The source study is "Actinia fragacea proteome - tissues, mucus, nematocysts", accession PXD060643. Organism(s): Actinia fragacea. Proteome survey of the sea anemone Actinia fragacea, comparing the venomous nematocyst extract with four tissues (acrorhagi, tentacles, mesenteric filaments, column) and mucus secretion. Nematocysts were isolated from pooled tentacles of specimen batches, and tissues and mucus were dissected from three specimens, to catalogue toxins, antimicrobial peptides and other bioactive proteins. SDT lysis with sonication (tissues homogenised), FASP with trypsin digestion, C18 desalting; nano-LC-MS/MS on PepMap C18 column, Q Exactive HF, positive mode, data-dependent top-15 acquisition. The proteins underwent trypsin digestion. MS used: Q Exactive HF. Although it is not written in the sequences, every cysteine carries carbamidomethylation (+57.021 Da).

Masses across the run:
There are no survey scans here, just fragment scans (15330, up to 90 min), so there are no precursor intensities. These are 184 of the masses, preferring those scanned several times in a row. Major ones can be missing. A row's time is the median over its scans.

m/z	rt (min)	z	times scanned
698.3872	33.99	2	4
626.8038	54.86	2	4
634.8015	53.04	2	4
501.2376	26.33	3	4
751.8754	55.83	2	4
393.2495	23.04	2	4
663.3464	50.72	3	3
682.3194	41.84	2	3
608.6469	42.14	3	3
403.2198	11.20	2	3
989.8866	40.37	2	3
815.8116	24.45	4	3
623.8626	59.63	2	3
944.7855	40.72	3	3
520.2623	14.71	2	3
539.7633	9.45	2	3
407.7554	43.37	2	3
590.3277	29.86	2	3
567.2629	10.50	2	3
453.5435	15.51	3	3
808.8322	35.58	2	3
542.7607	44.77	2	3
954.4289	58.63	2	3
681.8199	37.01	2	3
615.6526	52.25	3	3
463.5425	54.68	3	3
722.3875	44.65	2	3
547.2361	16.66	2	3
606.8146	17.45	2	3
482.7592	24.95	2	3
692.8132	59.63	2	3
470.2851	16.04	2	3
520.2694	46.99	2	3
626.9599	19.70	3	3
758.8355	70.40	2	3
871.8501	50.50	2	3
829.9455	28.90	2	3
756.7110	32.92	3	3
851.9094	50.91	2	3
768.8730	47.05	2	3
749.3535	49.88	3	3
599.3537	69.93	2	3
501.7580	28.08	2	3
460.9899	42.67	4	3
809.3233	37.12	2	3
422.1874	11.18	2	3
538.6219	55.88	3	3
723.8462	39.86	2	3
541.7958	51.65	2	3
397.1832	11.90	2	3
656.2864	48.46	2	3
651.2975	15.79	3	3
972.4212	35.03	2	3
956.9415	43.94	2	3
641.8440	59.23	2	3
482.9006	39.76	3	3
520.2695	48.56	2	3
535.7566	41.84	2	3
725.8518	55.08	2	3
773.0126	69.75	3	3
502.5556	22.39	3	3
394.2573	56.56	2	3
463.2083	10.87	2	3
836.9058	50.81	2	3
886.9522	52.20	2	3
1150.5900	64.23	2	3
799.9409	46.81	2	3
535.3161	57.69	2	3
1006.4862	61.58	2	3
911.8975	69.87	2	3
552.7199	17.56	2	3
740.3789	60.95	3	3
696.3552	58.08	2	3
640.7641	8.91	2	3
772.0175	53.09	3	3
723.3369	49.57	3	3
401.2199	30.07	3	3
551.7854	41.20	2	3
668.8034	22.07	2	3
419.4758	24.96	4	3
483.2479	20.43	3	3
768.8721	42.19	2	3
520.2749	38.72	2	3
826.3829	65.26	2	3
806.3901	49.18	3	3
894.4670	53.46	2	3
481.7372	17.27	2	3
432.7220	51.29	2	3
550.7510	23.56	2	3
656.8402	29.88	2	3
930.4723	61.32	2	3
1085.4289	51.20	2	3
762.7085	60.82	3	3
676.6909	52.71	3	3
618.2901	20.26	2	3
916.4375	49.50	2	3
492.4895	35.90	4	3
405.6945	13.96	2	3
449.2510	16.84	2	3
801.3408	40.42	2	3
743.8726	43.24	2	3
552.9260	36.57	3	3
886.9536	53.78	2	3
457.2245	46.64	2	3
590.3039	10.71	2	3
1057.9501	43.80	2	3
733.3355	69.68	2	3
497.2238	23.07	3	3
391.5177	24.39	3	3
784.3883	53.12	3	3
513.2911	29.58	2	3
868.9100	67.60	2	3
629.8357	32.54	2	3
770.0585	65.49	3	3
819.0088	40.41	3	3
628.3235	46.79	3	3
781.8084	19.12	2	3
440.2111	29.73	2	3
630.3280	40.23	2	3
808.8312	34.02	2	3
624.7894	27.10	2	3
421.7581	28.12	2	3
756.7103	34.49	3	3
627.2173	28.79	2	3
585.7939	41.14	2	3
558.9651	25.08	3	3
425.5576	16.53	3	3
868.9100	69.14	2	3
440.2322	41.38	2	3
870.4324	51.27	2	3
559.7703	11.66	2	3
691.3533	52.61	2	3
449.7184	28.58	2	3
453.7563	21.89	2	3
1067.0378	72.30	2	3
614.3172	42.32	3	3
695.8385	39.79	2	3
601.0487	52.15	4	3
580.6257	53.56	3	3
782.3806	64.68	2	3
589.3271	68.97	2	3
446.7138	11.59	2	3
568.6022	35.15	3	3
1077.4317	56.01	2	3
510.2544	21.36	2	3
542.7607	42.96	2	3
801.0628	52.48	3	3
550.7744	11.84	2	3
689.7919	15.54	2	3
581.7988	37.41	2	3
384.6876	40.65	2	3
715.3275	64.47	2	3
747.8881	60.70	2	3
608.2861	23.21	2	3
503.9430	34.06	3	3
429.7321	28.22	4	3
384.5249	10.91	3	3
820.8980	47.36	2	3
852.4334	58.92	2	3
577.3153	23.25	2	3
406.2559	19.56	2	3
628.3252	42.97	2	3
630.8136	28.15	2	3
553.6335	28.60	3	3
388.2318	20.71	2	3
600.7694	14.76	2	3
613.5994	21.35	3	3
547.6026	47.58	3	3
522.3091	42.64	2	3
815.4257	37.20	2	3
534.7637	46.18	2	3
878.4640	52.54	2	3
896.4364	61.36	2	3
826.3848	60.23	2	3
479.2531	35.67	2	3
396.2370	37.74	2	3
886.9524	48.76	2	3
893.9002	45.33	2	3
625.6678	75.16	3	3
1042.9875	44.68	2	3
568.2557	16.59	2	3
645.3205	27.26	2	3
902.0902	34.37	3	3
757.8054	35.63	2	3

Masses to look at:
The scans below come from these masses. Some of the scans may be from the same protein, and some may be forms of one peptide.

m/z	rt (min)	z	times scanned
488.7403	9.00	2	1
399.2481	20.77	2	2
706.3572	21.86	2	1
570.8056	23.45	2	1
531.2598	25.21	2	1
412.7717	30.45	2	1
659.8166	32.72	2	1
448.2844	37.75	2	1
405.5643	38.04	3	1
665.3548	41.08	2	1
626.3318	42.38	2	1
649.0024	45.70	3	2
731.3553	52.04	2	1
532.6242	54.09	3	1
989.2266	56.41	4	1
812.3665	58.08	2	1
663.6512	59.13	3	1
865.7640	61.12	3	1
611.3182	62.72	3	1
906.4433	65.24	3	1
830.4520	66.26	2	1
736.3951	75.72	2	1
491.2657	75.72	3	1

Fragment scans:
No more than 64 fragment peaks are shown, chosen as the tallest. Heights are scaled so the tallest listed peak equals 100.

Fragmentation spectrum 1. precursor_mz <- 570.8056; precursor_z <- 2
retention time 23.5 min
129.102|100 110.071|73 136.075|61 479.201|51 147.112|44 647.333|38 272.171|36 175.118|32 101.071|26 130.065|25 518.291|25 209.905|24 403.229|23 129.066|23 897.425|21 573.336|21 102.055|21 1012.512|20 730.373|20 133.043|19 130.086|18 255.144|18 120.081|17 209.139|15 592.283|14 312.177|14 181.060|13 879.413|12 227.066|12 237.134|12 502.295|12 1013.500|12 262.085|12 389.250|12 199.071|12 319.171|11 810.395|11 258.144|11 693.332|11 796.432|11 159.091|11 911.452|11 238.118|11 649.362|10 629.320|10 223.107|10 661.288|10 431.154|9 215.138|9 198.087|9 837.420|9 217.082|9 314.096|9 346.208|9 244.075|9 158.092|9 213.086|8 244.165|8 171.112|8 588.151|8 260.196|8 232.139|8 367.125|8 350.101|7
Leading candidate: KTDFFVGAQK (near certain, 99%)
Source protein: Nuclear migration protein nudC (LOC116291333, A0A6P8HF53, Actinia tenebrosa)
Fragment matches:
y1-H2O 129.102
y1 147.112
Imm-Q 101.071
y4 403.229
y9 1012.512
y1-NH3 130.086
Imm-F 120.081
y5 502.295
y2-NH3 258.144
y7 796.432
y8 911.452
y6 649.362
y3 346.208

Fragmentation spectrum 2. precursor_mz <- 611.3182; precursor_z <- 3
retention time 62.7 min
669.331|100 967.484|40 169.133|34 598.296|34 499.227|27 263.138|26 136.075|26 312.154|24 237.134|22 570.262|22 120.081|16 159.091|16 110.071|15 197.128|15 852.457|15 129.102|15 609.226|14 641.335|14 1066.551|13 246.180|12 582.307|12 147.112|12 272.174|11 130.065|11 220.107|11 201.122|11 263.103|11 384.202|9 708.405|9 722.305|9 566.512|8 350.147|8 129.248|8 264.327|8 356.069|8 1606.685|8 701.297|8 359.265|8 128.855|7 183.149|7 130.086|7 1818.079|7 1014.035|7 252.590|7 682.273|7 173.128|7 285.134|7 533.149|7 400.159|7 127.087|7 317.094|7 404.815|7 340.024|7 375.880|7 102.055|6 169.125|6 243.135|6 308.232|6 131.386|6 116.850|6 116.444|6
Leading candidate: VHFDVAPVDGSYWIVK (near certain, 99%)
Source protein: Temperature-induced lipocalin-1-like (LOC116304086, A0A6P8IR58, Actinia tenebrosa)
Fragment matches:
b6 669.331
y8 967.484
int. PV-CO 169.133
b5 598.296
b4 499.227
Imm-Y 136.075
int. PVD 312.154
b2 237.134
Imm-F 120.081
Imm-W 159.091
Imm-H 110.071
int. PV 197.128
y7 852.457
y1-H2O 129.102
a6 641.335
y9 1066.551
y2 246.180
y10++ 582.307
y1 147.112
int. FD 263.103
b3 384.202
y5 708.405
int. YW 350.147
y3 359.265
y1-NH3 130.086
int. HF 285.134
int. HFD 400.159

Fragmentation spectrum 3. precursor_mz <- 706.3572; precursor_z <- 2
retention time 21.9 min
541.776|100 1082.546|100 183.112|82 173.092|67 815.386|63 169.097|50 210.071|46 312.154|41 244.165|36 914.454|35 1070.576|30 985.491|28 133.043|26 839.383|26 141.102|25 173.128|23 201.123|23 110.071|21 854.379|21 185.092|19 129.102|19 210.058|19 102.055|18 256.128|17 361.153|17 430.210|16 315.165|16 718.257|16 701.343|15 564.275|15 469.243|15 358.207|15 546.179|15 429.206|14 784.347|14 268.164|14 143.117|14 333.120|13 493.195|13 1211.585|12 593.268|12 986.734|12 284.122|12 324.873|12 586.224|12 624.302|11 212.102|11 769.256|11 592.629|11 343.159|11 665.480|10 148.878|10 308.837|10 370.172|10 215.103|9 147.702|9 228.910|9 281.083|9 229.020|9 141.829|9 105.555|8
Leading candidate: VTEPAVNAEQEPK (near certain, 99%)
Source protein: Neurofilament heavy polypeptide-like (LOC116292347, A0A6P8HI19, Actinia tenebrosa)
Fragment matches:
y10++ 541.776
y10 1082.546
b2-H2O 183.112
y7 815.386
int. PA 169.097
b3-H2O 312.154
y2 244.165
y8 914.454
y9 985.491
int. PA-CO 141.102
a2 173.128
b2 201.123
y1-H2O 129.102
Imm-E 102.055
y6 701.343
int. PAV 268.164
y11 1211.585

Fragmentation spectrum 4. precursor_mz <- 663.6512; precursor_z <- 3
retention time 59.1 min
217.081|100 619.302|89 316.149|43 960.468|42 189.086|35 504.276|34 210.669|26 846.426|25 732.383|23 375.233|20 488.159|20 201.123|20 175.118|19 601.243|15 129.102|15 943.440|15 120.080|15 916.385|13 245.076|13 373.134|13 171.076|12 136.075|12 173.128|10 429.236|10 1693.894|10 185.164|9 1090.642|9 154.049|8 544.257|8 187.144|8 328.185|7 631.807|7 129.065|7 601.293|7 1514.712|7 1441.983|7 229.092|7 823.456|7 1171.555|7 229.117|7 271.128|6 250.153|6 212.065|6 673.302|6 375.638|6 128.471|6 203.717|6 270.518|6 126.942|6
Leading candidate: SEVLDEQDINNLDESLR (near certain, 99%)
Source protein: Gelsolin-like protein 1 (LOC116300251, A0A6P8IEX9, Actinia tenebrosa)
Fragment matches:
b2 217.081
y5 619.302
b3 316.149
y8 960.468
a2 189.086
y4 504.276
y7 846.426
y6 732.383
y3 375.233
int. DEQD 488.159
int. SL 201.123
y1 175.118
y8-NH3 943.440
b8 916.385
int. DE 245.076
int. DEQ 373.134
int. SL-CO 173.128
b4 429.236
b5 544.257
int. VLD 328.185
y5-H2O 601.293
int. NN 229.092
y10-NH3 1171.555
int. EV 229.117
b6 673.302

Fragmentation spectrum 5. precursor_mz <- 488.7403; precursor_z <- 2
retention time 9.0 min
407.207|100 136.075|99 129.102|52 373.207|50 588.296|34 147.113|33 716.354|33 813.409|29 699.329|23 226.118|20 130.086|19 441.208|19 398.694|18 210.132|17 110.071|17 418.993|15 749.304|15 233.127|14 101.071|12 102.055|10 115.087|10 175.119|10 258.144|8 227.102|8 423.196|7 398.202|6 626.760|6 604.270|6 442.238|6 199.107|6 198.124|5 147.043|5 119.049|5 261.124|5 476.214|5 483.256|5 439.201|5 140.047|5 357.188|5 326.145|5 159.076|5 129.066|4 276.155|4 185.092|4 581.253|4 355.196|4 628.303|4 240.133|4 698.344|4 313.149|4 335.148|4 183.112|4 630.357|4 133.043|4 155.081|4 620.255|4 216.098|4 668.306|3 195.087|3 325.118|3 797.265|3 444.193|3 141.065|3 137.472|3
Leading candidate: YPQSQPEK (near certain, 99%)
Source protein: Trichohyalin-like isoform X1 (LOC116299023, A0A6P8IDH8, Actinia tenebrosa)
Fragment matches:
y7++ 407.207
Imm-Y 136.075
y1-H2O 129.102
y3 373.207
y5 588.296
y1 147.113
y6 716.354
y7 813.409
y6-NH3 699.329
int. PQ 226.118
y1-NH3 130.086
int. PQSQ 441.208
y7-NH3++ 398.694
a2 233.127
Imm-Q 101.071
Imm-E 102.055
y2-H2O 258.144
int. PE 227.102
y7-H2O++ 398.202
b5 604.270
int. PE-CO 199.107
int. PQ-CO 198.124
b2 261.124
b4 476.214
y4-H2O 483.256
y2 276.155
y3-H2O 355.196
y6-H2O 698.344
int. PQS 313.149
int. QS 216.098

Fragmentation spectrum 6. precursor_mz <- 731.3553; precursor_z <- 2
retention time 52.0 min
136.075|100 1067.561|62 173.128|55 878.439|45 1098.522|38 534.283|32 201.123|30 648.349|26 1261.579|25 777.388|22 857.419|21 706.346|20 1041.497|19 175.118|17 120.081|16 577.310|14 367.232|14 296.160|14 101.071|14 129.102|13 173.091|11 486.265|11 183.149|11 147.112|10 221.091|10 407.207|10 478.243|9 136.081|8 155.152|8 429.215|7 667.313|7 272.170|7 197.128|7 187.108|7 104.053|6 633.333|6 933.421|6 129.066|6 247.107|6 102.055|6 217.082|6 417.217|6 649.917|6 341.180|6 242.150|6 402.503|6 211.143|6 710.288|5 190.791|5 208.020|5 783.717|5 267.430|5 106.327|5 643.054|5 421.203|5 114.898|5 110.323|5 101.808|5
Leading candidate: SLYGYTEAVATMR (near certain, 99%)
Source protein: Lysosomal alpha-glucosidase-like (LOC116308764, A0A6P8J4W8, Actinia tenebrosa)
Fragment matches:
Imm-Y 136.075
a2 173.128
y8 878.439
y10 1098.522
b2 201.123
y6 648.349
y11 1261.579
y7 777.388
y9 1041.497
y1 175.118
y5 577.310
int. AT 173.091
int. YG 221.091
y3 407.207
y4 478.243
b6-H2O 667.313
Imm-M 104.053
Imm-E 102.055
int. AVA 242.150
b4 421.203

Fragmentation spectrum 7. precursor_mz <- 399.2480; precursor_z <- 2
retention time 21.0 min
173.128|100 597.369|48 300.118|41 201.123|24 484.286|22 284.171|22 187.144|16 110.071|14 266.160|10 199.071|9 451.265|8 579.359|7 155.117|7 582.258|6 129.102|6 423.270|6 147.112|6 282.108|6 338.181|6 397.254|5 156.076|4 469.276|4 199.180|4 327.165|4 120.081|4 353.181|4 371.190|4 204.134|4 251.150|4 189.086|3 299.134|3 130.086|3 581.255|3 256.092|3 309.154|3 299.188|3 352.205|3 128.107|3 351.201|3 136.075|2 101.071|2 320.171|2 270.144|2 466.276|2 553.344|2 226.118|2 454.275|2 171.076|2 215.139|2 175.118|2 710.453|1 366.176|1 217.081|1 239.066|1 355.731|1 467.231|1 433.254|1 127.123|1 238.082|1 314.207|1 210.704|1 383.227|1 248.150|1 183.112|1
Leading candidate: SLLSIHK (very likely, 95%)
Source protein: Endothelin-converting enzyme 1-like (LOC116308839, A0A6P8J544, Actinia tenebrosa)
Fragment matches:
a2 173.128
y5 597.369
b2 201.123
y4 484.286
y2 284.171
Imm-H 110.071
y2-H2O 266.160
int. LSIH 451.265
y5-H2O 579.359
y1-H2O 129.102
y1 147.112
int. SIH 338.181
y3 397.254
int. IH 251.150
y1-NH3 130.086
y5++ 299.188
int. SIH-H2O 320.171
y4-H2O 466.276
y6 710.453
y6++ 355.731
b3 314.207
b4-H2O 383.227
b2-H2O 183.112

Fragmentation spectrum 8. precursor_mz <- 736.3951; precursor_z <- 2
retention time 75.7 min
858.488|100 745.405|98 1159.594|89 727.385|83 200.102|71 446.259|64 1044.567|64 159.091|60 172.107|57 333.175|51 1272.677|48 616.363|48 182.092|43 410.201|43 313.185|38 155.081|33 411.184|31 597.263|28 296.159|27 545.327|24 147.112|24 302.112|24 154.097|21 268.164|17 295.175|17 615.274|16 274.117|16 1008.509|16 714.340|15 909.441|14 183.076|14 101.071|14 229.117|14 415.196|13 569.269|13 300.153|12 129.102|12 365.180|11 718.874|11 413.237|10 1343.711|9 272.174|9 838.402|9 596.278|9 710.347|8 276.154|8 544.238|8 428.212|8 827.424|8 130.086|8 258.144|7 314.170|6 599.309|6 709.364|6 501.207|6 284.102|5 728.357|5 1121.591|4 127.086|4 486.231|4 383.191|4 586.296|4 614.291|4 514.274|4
Leading candidate: QAIDWIEAVLGEK (near certain, 99%)
Source protein: Transgelin (LOC116290234, A0A6P8HBT5, Actinia tenebrosa)
Fragment matches:
y8 858.488
y7 745.405
y10 1159.594
b2 200.102
y4 446.259
y9 1044.567
Imm-W 159.091
a2 172.107
y3 333.175
y11 1272.677
y6 616.363
b2-H2O 182.092
b4-H2O 410.201
b3 313.185
b4-NH3 411.184
b5-NH3 597.263
b3-NH3 296.159
y5 545.327
y1 147.112
int. DW 302.112
b3-H2O 295.175
int. DW-CO 274.117
b9-H2O 1008.509
b8-H2O 909.441
b2-NH3 183.076
a1 101.071
int. ID 229.117
int. IDW 415.196
int. AID 300.153
y1-H2O 129.102
int. IEAV 413.237
y12 1343.711
b7-H2O 838.402
b5-H2O 596.278
b6-NH3 710.347
y2 276.154
int. DWIE 544.238
b4 428.212
y1-NH3 130.086
y2-H2O 258.144
int. IEA 314.170
b6-H2O 709.364
b10-H2O 1121.591
int. AIDW 486.231
a5 586.296
b5 614.291
y9-NH3++ 514.274

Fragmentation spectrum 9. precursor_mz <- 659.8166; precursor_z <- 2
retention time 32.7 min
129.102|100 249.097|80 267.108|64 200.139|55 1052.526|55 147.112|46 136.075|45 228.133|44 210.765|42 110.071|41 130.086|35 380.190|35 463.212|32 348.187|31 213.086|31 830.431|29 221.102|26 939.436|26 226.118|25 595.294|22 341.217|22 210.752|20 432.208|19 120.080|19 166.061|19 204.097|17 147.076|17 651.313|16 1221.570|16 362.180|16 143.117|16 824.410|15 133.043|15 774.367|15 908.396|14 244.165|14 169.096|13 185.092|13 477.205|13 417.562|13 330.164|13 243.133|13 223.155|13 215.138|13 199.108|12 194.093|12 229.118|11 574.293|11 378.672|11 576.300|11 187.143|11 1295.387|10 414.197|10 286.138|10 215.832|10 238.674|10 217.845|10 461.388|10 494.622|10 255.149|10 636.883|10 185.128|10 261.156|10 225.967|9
Leading candidate: no confident match

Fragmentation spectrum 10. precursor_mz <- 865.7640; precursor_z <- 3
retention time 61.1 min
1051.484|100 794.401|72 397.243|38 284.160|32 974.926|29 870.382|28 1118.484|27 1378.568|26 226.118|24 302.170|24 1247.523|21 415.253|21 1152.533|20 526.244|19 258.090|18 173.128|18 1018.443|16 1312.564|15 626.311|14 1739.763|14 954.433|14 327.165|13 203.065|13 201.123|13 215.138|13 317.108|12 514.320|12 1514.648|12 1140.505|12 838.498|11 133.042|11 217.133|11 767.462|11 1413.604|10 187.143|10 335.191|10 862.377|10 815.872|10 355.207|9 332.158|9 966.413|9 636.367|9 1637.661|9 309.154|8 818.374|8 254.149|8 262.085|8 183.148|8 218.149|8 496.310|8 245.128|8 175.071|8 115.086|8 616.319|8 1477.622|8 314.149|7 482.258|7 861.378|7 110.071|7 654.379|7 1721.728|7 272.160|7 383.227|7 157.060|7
Leading candidate: SITLVGTLAPQTTCTPCPAGSFSTK (near certain, 99%)
Source protein: UPF0577 protein KIAA1324-like (LOC116295656, A0A6P8HVN7, Actinia tenebrosa)
Fragment matches:
y10 1051.484
y8 794.401
b4-H2O 397.243
b3-H2O 284.160
y16++ 870.382
int. PQ 226.118
b3 302.170
b4 415.253
y11 1152.533
y10++ 526.244
int. PC 258.090
a2 173.128
y12 1312.564
y6 626.311
y16 1739.763
y9 954.433
int. PQT 327.165
b2 201.123
int. IT 215.138
b5 514.320
y14 1514.648
b9-H2O 838.498
Imm-C(cam) 133.042
b8-H2O 767.462
y13 1413.604
int. IT-CO 187.143
y3 335.191
int. PQT-H2O 309.154
int. GTL-H2O 254.149
int. TC 262.085
b5-H2O 496.310
y4 482.258
y16-H2O++ 861.378
b7-H2O 654.379
int. GTL 272.160
int. TLAP 383.227

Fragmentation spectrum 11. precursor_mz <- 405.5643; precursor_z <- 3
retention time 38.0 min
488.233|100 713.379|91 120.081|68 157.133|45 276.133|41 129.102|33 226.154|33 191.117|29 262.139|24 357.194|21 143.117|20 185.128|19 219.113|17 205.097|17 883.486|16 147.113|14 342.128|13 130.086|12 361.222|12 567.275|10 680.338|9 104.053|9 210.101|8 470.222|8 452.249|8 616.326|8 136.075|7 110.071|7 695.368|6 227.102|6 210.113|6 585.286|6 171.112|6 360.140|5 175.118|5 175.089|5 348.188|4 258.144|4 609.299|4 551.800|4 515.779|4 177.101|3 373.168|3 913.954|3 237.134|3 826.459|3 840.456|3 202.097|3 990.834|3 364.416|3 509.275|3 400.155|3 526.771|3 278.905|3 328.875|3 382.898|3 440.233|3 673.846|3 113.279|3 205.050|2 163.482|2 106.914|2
Leading candidate: not identified

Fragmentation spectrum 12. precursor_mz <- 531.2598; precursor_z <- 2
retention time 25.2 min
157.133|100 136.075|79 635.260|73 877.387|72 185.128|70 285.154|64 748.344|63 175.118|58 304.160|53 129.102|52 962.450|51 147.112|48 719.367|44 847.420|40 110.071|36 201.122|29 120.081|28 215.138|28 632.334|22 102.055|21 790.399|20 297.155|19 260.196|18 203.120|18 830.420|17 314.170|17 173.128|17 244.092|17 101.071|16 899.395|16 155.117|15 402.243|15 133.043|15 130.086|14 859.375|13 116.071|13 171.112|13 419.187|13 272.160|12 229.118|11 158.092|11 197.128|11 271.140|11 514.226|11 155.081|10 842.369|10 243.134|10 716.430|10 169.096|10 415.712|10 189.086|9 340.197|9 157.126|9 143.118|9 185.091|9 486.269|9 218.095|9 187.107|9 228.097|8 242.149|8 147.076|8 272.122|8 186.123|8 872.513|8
Leading candidate: ALELSEDER (near certain, 99%)
Source protein: Trichohyalin-like isoform X1 (LOC116299023, A0A6P8IDH8, Actinia tenebrosa)
Fragment matches:
a2 157.133
y5 635.260
y7 877.387
b2 185.128
y6 748.344
y1 175.118
y2 304.160
Imm-E 102.055
b3 314.170
y7-H2O 859.375
y3 419.187
y1-NH3 158.092

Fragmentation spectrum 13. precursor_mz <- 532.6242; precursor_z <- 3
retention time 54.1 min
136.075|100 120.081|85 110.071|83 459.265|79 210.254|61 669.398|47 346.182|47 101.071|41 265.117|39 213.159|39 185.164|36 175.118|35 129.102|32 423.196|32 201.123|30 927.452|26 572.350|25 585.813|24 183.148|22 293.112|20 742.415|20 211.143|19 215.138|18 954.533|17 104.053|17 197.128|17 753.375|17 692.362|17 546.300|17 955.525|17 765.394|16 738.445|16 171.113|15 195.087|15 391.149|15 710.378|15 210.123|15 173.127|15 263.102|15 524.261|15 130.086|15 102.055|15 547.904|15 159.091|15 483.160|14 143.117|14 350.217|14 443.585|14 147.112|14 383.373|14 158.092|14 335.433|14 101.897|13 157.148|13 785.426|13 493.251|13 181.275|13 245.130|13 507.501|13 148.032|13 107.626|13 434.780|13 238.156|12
Leading candidate: YEVLHGIDPLLGNR (near certain, 99%)
Source protein: Uncharacterized protein LOC116286353 (LOC116286353, A0A6P8H8C9, Actinia tenebrosa)
Fragment matches:
Imm-Y 136.075
Imm-H 110.071
y4 459.265
y6 669.398
y3 346.182
a2 265.117
y1 175.118
int. HGID 423.196
b8 927.452
y5 572.350
b2 293.112
y9 954.533
y10++ 546.300
Imm-E 102.055
int. VLH 350.217
y1-NH3 158.092

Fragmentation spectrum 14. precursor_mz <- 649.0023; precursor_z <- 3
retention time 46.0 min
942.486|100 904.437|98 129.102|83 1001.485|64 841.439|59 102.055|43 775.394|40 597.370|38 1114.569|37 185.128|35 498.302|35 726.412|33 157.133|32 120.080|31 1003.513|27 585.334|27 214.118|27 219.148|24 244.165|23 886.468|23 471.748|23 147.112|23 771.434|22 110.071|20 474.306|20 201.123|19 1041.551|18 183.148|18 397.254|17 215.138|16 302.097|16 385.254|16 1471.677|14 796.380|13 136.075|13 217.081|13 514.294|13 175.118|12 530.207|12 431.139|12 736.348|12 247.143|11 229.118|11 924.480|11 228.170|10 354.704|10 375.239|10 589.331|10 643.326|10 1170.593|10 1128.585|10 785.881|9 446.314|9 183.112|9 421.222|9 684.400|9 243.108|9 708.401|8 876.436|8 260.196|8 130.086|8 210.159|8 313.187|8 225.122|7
Leading candidate: LAIESEDSRKQCEHLK as its M+2 isotope (toss-up, 55%); alternatively something unlisted (toss-up, 45%)
Source protein: Nucleoprotein TPR-like (LOC116291516, A0A6P8HFI8, Actinia tenebrosa), if the peptide is right
Fragment matches:
y7 942.486
y1-H2O 129.102
b9 1001.485
Imm-E 102.055
b2 185.128
a2 157.133
y7++ 471.748
y1 147.112
Imm-H 110.071
y3 397.254
y6-H2O 796.380
b6 643.326
y2 260.196
y1-NH3 130.086

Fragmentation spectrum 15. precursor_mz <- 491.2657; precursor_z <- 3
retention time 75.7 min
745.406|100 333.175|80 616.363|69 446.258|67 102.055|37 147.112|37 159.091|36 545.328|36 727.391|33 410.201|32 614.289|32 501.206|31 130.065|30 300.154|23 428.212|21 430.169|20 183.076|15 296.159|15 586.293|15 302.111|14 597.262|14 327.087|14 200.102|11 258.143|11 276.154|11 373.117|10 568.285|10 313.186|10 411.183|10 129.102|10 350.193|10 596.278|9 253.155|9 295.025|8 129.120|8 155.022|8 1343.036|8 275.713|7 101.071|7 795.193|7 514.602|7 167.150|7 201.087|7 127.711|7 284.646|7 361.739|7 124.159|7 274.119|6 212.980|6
The same neutral mass as scan 8, in a different charge state and at about the same time. Recurring here: that scan's b5, y1, y2, y3, y4, y5, y6 and y7.
Leading candidate: QAIDWIEAVLGEK (near certain, 99%)
Source protein: Transgelin (LOC116290234, A0A6P8HBT5, Actinia tenebrosa)
Fragment matches:
y7 745.406
y3 333.175
y6 616.363
y4 446.258
Imm-E 102.055
y1 147.112
Imm-W 159.091
y5 545.328
b4-H2O 410.201
b5 614.289
int. AID 300.154
b4 428.212
b2-NH3 183.076
b3-NH3 296.159
a5 586.293
int. DW 302.111
b5-NH3 597.262
b2 200.102
y2-H2O 258.143
y2 276.154
b3 313.186
b4-NH3 411.183
y1-H2O 129.102
b5-H2O 596.278
a1 101.071
int. EA 201.087
int. DW-CO 274.119

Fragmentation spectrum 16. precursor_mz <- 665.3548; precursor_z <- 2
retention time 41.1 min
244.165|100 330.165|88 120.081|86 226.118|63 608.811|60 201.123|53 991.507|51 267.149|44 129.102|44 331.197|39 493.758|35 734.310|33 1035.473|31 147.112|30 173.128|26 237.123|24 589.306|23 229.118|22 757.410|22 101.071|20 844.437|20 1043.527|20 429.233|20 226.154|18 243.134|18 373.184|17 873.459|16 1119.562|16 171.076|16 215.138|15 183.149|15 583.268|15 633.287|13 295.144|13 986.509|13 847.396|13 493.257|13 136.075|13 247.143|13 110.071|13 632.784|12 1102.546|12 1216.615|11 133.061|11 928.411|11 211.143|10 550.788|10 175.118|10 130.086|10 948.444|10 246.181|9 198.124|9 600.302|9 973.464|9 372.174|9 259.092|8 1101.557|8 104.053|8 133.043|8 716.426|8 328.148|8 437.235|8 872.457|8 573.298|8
Leading candidate: IPQFSPTESVPK (near certain, 98%)
Source protein: Titin-like isoform X1 (LOC116288816, A0A6P8H8G3, Actinia tenebrosa)
Fragment matches:
y2 244.165
Imm-F 120.081
y11++ 608.811
y9 991.507
y1-H2O 129.102
y1 147.112
y7 757.410
Imm-Q 101.071
y8 844.437
y2-H2O 226.154
int. PQF 373.184
y10 1119.562
a2 183.149
y10-NH3 1102.546
y11 1216.615
b2 211.143
y1-NH3 130.086
y11-NH3++ 600.302
y10-H2O 1101.557
int. PTE 328.148
b5 573.298

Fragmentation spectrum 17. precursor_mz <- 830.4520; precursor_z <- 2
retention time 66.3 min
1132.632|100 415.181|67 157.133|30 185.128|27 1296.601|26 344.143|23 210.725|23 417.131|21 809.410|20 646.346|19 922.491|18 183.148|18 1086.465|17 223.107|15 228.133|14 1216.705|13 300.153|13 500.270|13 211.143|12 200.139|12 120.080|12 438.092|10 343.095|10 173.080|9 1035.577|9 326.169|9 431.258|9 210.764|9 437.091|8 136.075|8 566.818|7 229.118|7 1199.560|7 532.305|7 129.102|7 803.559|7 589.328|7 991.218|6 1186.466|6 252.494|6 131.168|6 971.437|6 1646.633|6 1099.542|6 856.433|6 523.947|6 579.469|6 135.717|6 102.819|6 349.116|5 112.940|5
Leading candidate: AIDDIPILYGGTNLGK (near certain, 99%)
Source protein: Uncharacterized protein LOC116307834 (LOC116307834, A0A6P8J886, Actinia tenebrosa)
Fragment matches:
y11 1132.632
b4 415.181
a2 157.133
b2 185.128
int. IDD 344.143
y8 809.410
y7 646.346
y9 922.491
int. IP-CO 183.148
int. NL 228.133
b3 300.153
int. IP 211.143
int. NL-CO 200.139
y10 1035.577
int. DIP 326.169
y4 431.258
Imm-Y 136.075
y11++ 566.818
int. ID 229.118
y5 532.305
y1-H2O 129.102
y6 589.328

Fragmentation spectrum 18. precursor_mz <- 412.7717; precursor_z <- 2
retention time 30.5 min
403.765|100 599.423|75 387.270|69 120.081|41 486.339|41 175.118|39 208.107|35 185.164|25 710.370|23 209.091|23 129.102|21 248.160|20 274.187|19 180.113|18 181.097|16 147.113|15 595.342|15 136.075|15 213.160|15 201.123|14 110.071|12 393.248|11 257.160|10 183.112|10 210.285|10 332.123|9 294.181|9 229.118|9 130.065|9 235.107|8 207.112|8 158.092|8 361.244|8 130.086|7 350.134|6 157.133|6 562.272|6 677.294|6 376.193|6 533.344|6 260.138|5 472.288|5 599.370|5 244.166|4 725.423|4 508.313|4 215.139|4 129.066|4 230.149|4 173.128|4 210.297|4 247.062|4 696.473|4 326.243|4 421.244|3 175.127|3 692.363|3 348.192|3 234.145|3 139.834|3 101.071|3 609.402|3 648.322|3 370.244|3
Leading candidate: QPLVIVR (near certain, 99%)
Source protein: Uncharacterized protein LOC116286353 (LOC116286353, A0A6P8H8C9, Actinia tenebrosa)
Fragment matches:
precursor-H2O++ 403.765
y5 599.423
y3 387.270
y4 486.339
y1 175.118
b2-H2O 208.107
int. LV-CO 185.164
b2-NH3 209.091
y2 274.187
int. LV 213.160
y2-NH3 257.160
y1-NH3 158.092
b5-H2O 533.344
y6 696.473
int. LVI 326.243
b4-NH3 421.244
a1 101.071
y3-NH3 370.244

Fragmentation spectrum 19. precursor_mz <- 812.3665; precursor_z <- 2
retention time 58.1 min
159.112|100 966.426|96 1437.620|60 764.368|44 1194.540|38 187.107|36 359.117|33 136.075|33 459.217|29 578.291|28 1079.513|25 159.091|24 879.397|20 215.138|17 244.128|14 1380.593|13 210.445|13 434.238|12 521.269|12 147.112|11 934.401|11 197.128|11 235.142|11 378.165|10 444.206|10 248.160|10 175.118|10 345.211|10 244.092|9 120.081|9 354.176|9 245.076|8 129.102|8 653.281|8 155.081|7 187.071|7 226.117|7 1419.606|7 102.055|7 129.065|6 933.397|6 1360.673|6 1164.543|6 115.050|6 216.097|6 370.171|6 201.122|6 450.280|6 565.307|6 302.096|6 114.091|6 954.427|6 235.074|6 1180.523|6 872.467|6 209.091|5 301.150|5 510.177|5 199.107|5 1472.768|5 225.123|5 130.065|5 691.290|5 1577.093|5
Leading candidate: SVGGEDISDWGSWTK (near certain, 99%)
Source protein: UPF0577 protein KIAA1324-like (LOC116295656, A0A6P8HVN7, Actinia tenebrosa)
Fragment matches:
a2 159.112
y8 966.426
y13 1437.620
y6 764.368
y10 1194.540
b2 187.107
int. GGED 359.117
y5 578.291
y9 1079.513
Imm-W 159.091
y7 879.397
b3 244.128
y12 1380.593
y3 434.238
y4 521.269
y1 147.112
y2 248.160
int. GGE 244.092
int. ED 245.076
y1-H2O 129.102
int. GE 187.071
b3-H2O 226.117
y13-H2O 1419.606
Imm-E 102.055
int. GG 115.050
int. IS 201.122
int. GED 302.096
b4 301.150

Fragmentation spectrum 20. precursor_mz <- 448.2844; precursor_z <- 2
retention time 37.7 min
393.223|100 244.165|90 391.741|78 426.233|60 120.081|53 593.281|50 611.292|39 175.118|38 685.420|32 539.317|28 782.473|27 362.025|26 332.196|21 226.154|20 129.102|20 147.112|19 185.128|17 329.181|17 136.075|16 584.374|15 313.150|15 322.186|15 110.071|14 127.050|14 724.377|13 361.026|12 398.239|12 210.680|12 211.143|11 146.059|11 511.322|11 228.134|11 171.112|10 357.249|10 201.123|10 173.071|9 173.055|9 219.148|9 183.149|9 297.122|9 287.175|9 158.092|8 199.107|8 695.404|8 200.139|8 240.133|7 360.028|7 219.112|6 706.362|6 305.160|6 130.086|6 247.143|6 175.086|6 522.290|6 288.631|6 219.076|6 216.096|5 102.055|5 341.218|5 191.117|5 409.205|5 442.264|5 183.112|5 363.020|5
Leading candidate: LPTNIIPK (near certain, 99%)
Source protein: Aminopeptidase (LOC116303662, A0A6P8IQB2, Actinia tenebrosa)
Fragment matches:
y2 244.165
y7++ 391.741
b4 426.233
y6 685.420
b5 539.317
y7 782.473
y2-H2O 226.154
y1-H2O 129.102
y1 147.112
int. TNI 329.181
y5 584.374
int. PTN 313.150
a4 398.239
b2 211.143
a5 511.322
y3 357.249
a2 183.149
y1-NH3 130.086
b5-NH3 522.290
int. NII 341.218
b4-NH3 409.205
int. TNII 442.264

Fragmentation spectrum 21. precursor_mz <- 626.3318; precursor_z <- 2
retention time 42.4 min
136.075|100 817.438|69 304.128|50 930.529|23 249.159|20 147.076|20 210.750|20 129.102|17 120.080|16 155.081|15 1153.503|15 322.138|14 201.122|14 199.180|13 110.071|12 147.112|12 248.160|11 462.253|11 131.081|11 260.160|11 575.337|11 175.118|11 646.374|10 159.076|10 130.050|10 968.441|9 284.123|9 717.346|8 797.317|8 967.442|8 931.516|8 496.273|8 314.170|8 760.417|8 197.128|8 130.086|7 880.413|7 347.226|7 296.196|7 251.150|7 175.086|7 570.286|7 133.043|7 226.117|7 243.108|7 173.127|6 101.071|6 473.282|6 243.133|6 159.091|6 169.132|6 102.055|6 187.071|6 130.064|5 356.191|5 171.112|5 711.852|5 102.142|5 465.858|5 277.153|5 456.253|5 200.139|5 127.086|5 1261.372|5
Leading candidate: GTYIGNALDVTK (near certain, 99%)
Source protein: Uncharacterized protein LOC116307834 (LOC116307834, A0A6P8J886, Actinia tenebrosa)
Fragment matches:
Imm-Y 136.075
y8 817.438
b3-H2O 304.128
y9 930.529
int. YI-CO 249.159
y1-H2O 129.102
b3 322.138
int. VT 201.122
y1 147.112
y2 248.160
y4 462.253
a2 131.081
y5 575.337
y6 646.374
b2 159.076
y7 760.417
y1-NH3 130.086
y3 347.226
int. GNA 243.108
int. VT-CO 173.127
int. IGNA 356.191
int. IG 171.112
int. YI 277.153

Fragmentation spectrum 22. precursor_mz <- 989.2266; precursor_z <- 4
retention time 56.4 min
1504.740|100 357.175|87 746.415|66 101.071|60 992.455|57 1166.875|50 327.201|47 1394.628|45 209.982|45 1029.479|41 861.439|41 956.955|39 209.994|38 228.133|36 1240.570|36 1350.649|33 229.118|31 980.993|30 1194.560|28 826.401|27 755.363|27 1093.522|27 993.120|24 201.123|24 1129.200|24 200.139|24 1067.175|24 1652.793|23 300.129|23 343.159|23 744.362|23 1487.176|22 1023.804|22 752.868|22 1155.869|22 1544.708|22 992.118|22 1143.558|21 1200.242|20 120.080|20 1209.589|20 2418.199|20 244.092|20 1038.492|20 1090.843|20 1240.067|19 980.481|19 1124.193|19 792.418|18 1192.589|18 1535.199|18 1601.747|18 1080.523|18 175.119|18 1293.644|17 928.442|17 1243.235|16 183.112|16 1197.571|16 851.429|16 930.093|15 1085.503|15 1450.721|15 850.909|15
Leading candidate: IDQVNNAIIWGNHSSTQYPDVNHGTVTMNGSEVSIR (near certain, 99%)
Source protein: Malate dehydrogenase (LOC116288374, A0A6P8HEL0, Actinia tenebrosa)
Fragment matches:
b3 357.175
Imm-Q 101.071
y32+++ 1166.875
y28+++ 1029.479
y8 861.439
y18++ 956.955
y23++ isotope 1240.570
y13 1350.649
b2 229.118
b7 755.363
y10 1093.522
a2 201.123
y29+++ 1067.175
int. NNA 300.129
int. DQV 343.159
y14++ 744.362
y27++ 1487.176
y19++ 1038.492
y30+++ 1090.843
y23++ 1240.067
y11 1192.589
y28-NH3++ 1535.199
y15 1601.747
y1 175.119
y12 1293.644
b8-NH3 851.429
y16++ 850.909

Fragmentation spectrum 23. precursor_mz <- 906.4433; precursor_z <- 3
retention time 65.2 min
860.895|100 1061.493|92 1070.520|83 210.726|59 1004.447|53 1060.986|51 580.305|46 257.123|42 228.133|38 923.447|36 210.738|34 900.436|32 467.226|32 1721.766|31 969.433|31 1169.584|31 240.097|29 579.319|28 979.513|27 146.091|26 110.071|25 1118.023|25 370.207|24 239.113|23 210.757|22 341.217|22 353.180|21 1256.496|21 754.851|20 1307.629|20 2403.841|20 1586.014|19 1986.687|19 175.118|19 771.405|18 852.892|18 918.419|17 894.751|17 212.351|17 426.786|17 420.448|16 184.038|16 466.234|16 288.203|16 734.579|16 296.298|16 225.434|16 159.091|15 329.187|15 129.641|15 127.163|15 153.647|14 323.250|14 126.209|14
Leading candidate: QQLNIIATDPDSDHVFTSGFNELR (near certain, 99%)
Source protein: Uncharacterized protein LOC116307834 (LOC116307834, A0A6P8J886, Actinia tenebrosa)
Fragment matches:
y15++ 860.895
y19++ isotope 1061.493
y9 1070.520
y18++ 1004.447
y19++ 1060.986
b5-NH3 580.305
b2 257.123
int. LN 228.133
y8 923.447
precursor-H2O+++ 900.436
b4-NH3 467.226
y10 1169.584
b2-NH3 240.097
b5-H2O 579.319
b9-H2O 979.513
Imm-H 110.071
b3 370.207
b2-H2O 239.113
int. LNI 341.217
b3-NH3 353.180
y13++ 754.851
y1 175.118
y16++ 918.419
b4-H2O 466.234
y2 288.203

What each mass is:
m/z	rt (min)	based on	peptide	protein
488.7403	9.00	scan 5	YPQSQPEK	Trichohyalin-like isoform X1 (A0A6P8IDH8)
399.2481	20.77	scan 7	SLLSIHK	Endothelin-converting enzyme 1-like (A0A6P8J544)
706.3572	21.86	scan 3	VTEPAVNAEQEPK	Neurofilament heavy polypeptide-like (A0A6P8HI19)
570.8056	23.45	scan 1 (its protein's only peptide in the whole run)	KTDFFVGAQK	Nuclear migration protein nudC (A0A6P8HF53) (rests on one peptide)
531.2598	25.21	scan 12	ALELSEDER	Trichohyalin-like isoform X1 (A0A6P8IDH8)
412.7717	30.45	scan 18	QPLVIVR	Uncharacterized protein LOC116286353 (A0A6P8H8C9)
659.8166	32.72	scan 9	no label	-
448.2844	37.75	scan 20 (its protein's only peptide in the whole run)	LPTNIIPK	Aminopeptidase (A0A6P8IQB2) (rests on one peptide)
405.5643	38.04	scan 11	no label	-
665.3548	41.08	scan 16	IPQFSPTESVPK	Titin-like isoform X1 (A0A6P8H8G3)
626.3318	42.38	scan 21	GTYIGNALDVTK	Uncharacterized protein LOC116307834 (A0A6P8J886)
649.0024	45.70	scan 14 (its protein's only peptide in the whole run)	LAIESEDSRKQCEHLK as its M+2 isotope (uncertain)	Nucleoprotein TPR-like (A0A6P8HFI8), if the peptide is right (rests on one peptide)
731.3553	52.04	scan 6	SLYGYTEAVATMR	Lysosomal alpha-glucosidase-like (A0A6P8J4W8)
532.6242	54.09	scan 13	YEVLHGIDPLLGNR	Uncharacterized protein LOC116286353 (A0A6P8H8C9)
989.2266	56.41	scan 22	IDQVNNAIIWGNHSSTQYPDVNHGTVTMNGSEVSIR	Malate dehydrogenase (A0A6P8HEL0)
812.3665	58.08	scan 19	SVGGEDISDWGSWTK	UPF0577 protein KIAA1324-like (A0A6P8HVN7)
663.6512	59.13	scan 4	SEVLDEQDINNLDESLR	Gelsolin-like protein 1 (A0A6P8IEX9)
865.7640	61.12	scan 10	SITLVGTLAPQTTCTPCPAGSFSTK	UPF0577 protein KIAA1324-like (A0A6P8HVN7)
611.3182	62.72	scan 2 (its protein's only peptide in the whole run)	VHFDVAPVDGSYWIVK	Temperature-induced lipocalin-1-like (A0A6P8IR58) (rests on one peptide)
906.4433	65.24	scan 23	QQLNIIATDPDSDHVFTSGFNELR	Uncharacterized protein LOC116307834 (A0A6P8J886)
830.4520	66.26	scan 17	AIDDIPILYGGTNLGK	Uncharacterized protein LOC116307834 (A0A6P8J886)
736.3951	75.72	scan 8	QAIDWIEAVLGEK	Transgelin (A0A6P8HBT5)
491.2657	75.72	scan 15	QAIDWIEAVLGEK	Transgelin (A0A6P8HBT5)

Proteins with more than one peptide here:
- Scans 5 and 12: 2 peptides of Trichohyalin-like isoform X1 (LOC116299023, A0A6P8IDH8, Actinia tenebrosa). These scans cover residues 1146-1153 and 1422-1430 of its 2208 residues.
- Scans 10 and 19: 2 peptides of UPF0577 protein KIAA1324-like (LOC116295656, A0A6P8HVN7, Actinia tenebrosa). These scans cover residues 91-105 and 248-272 of its 994 residues.
- Scans 13 and 18: 2 peptides of Uncharacterized protein LOC116286353 (LOC116286353, A0A6P8H8C9, Actinia tenebrosa). These scans cover residues 379-392 and 585-591 of its 1142 residues.
- Scans 17, 21 and 23: 3 peptides of Uncharacterized protein LOC116307834 (LOC116307834, A0A6P8J886, Actinia tenebrosa). These scans cover residues 1259-1270, 2044-2059 and 2119-2142 of its 2451 residues.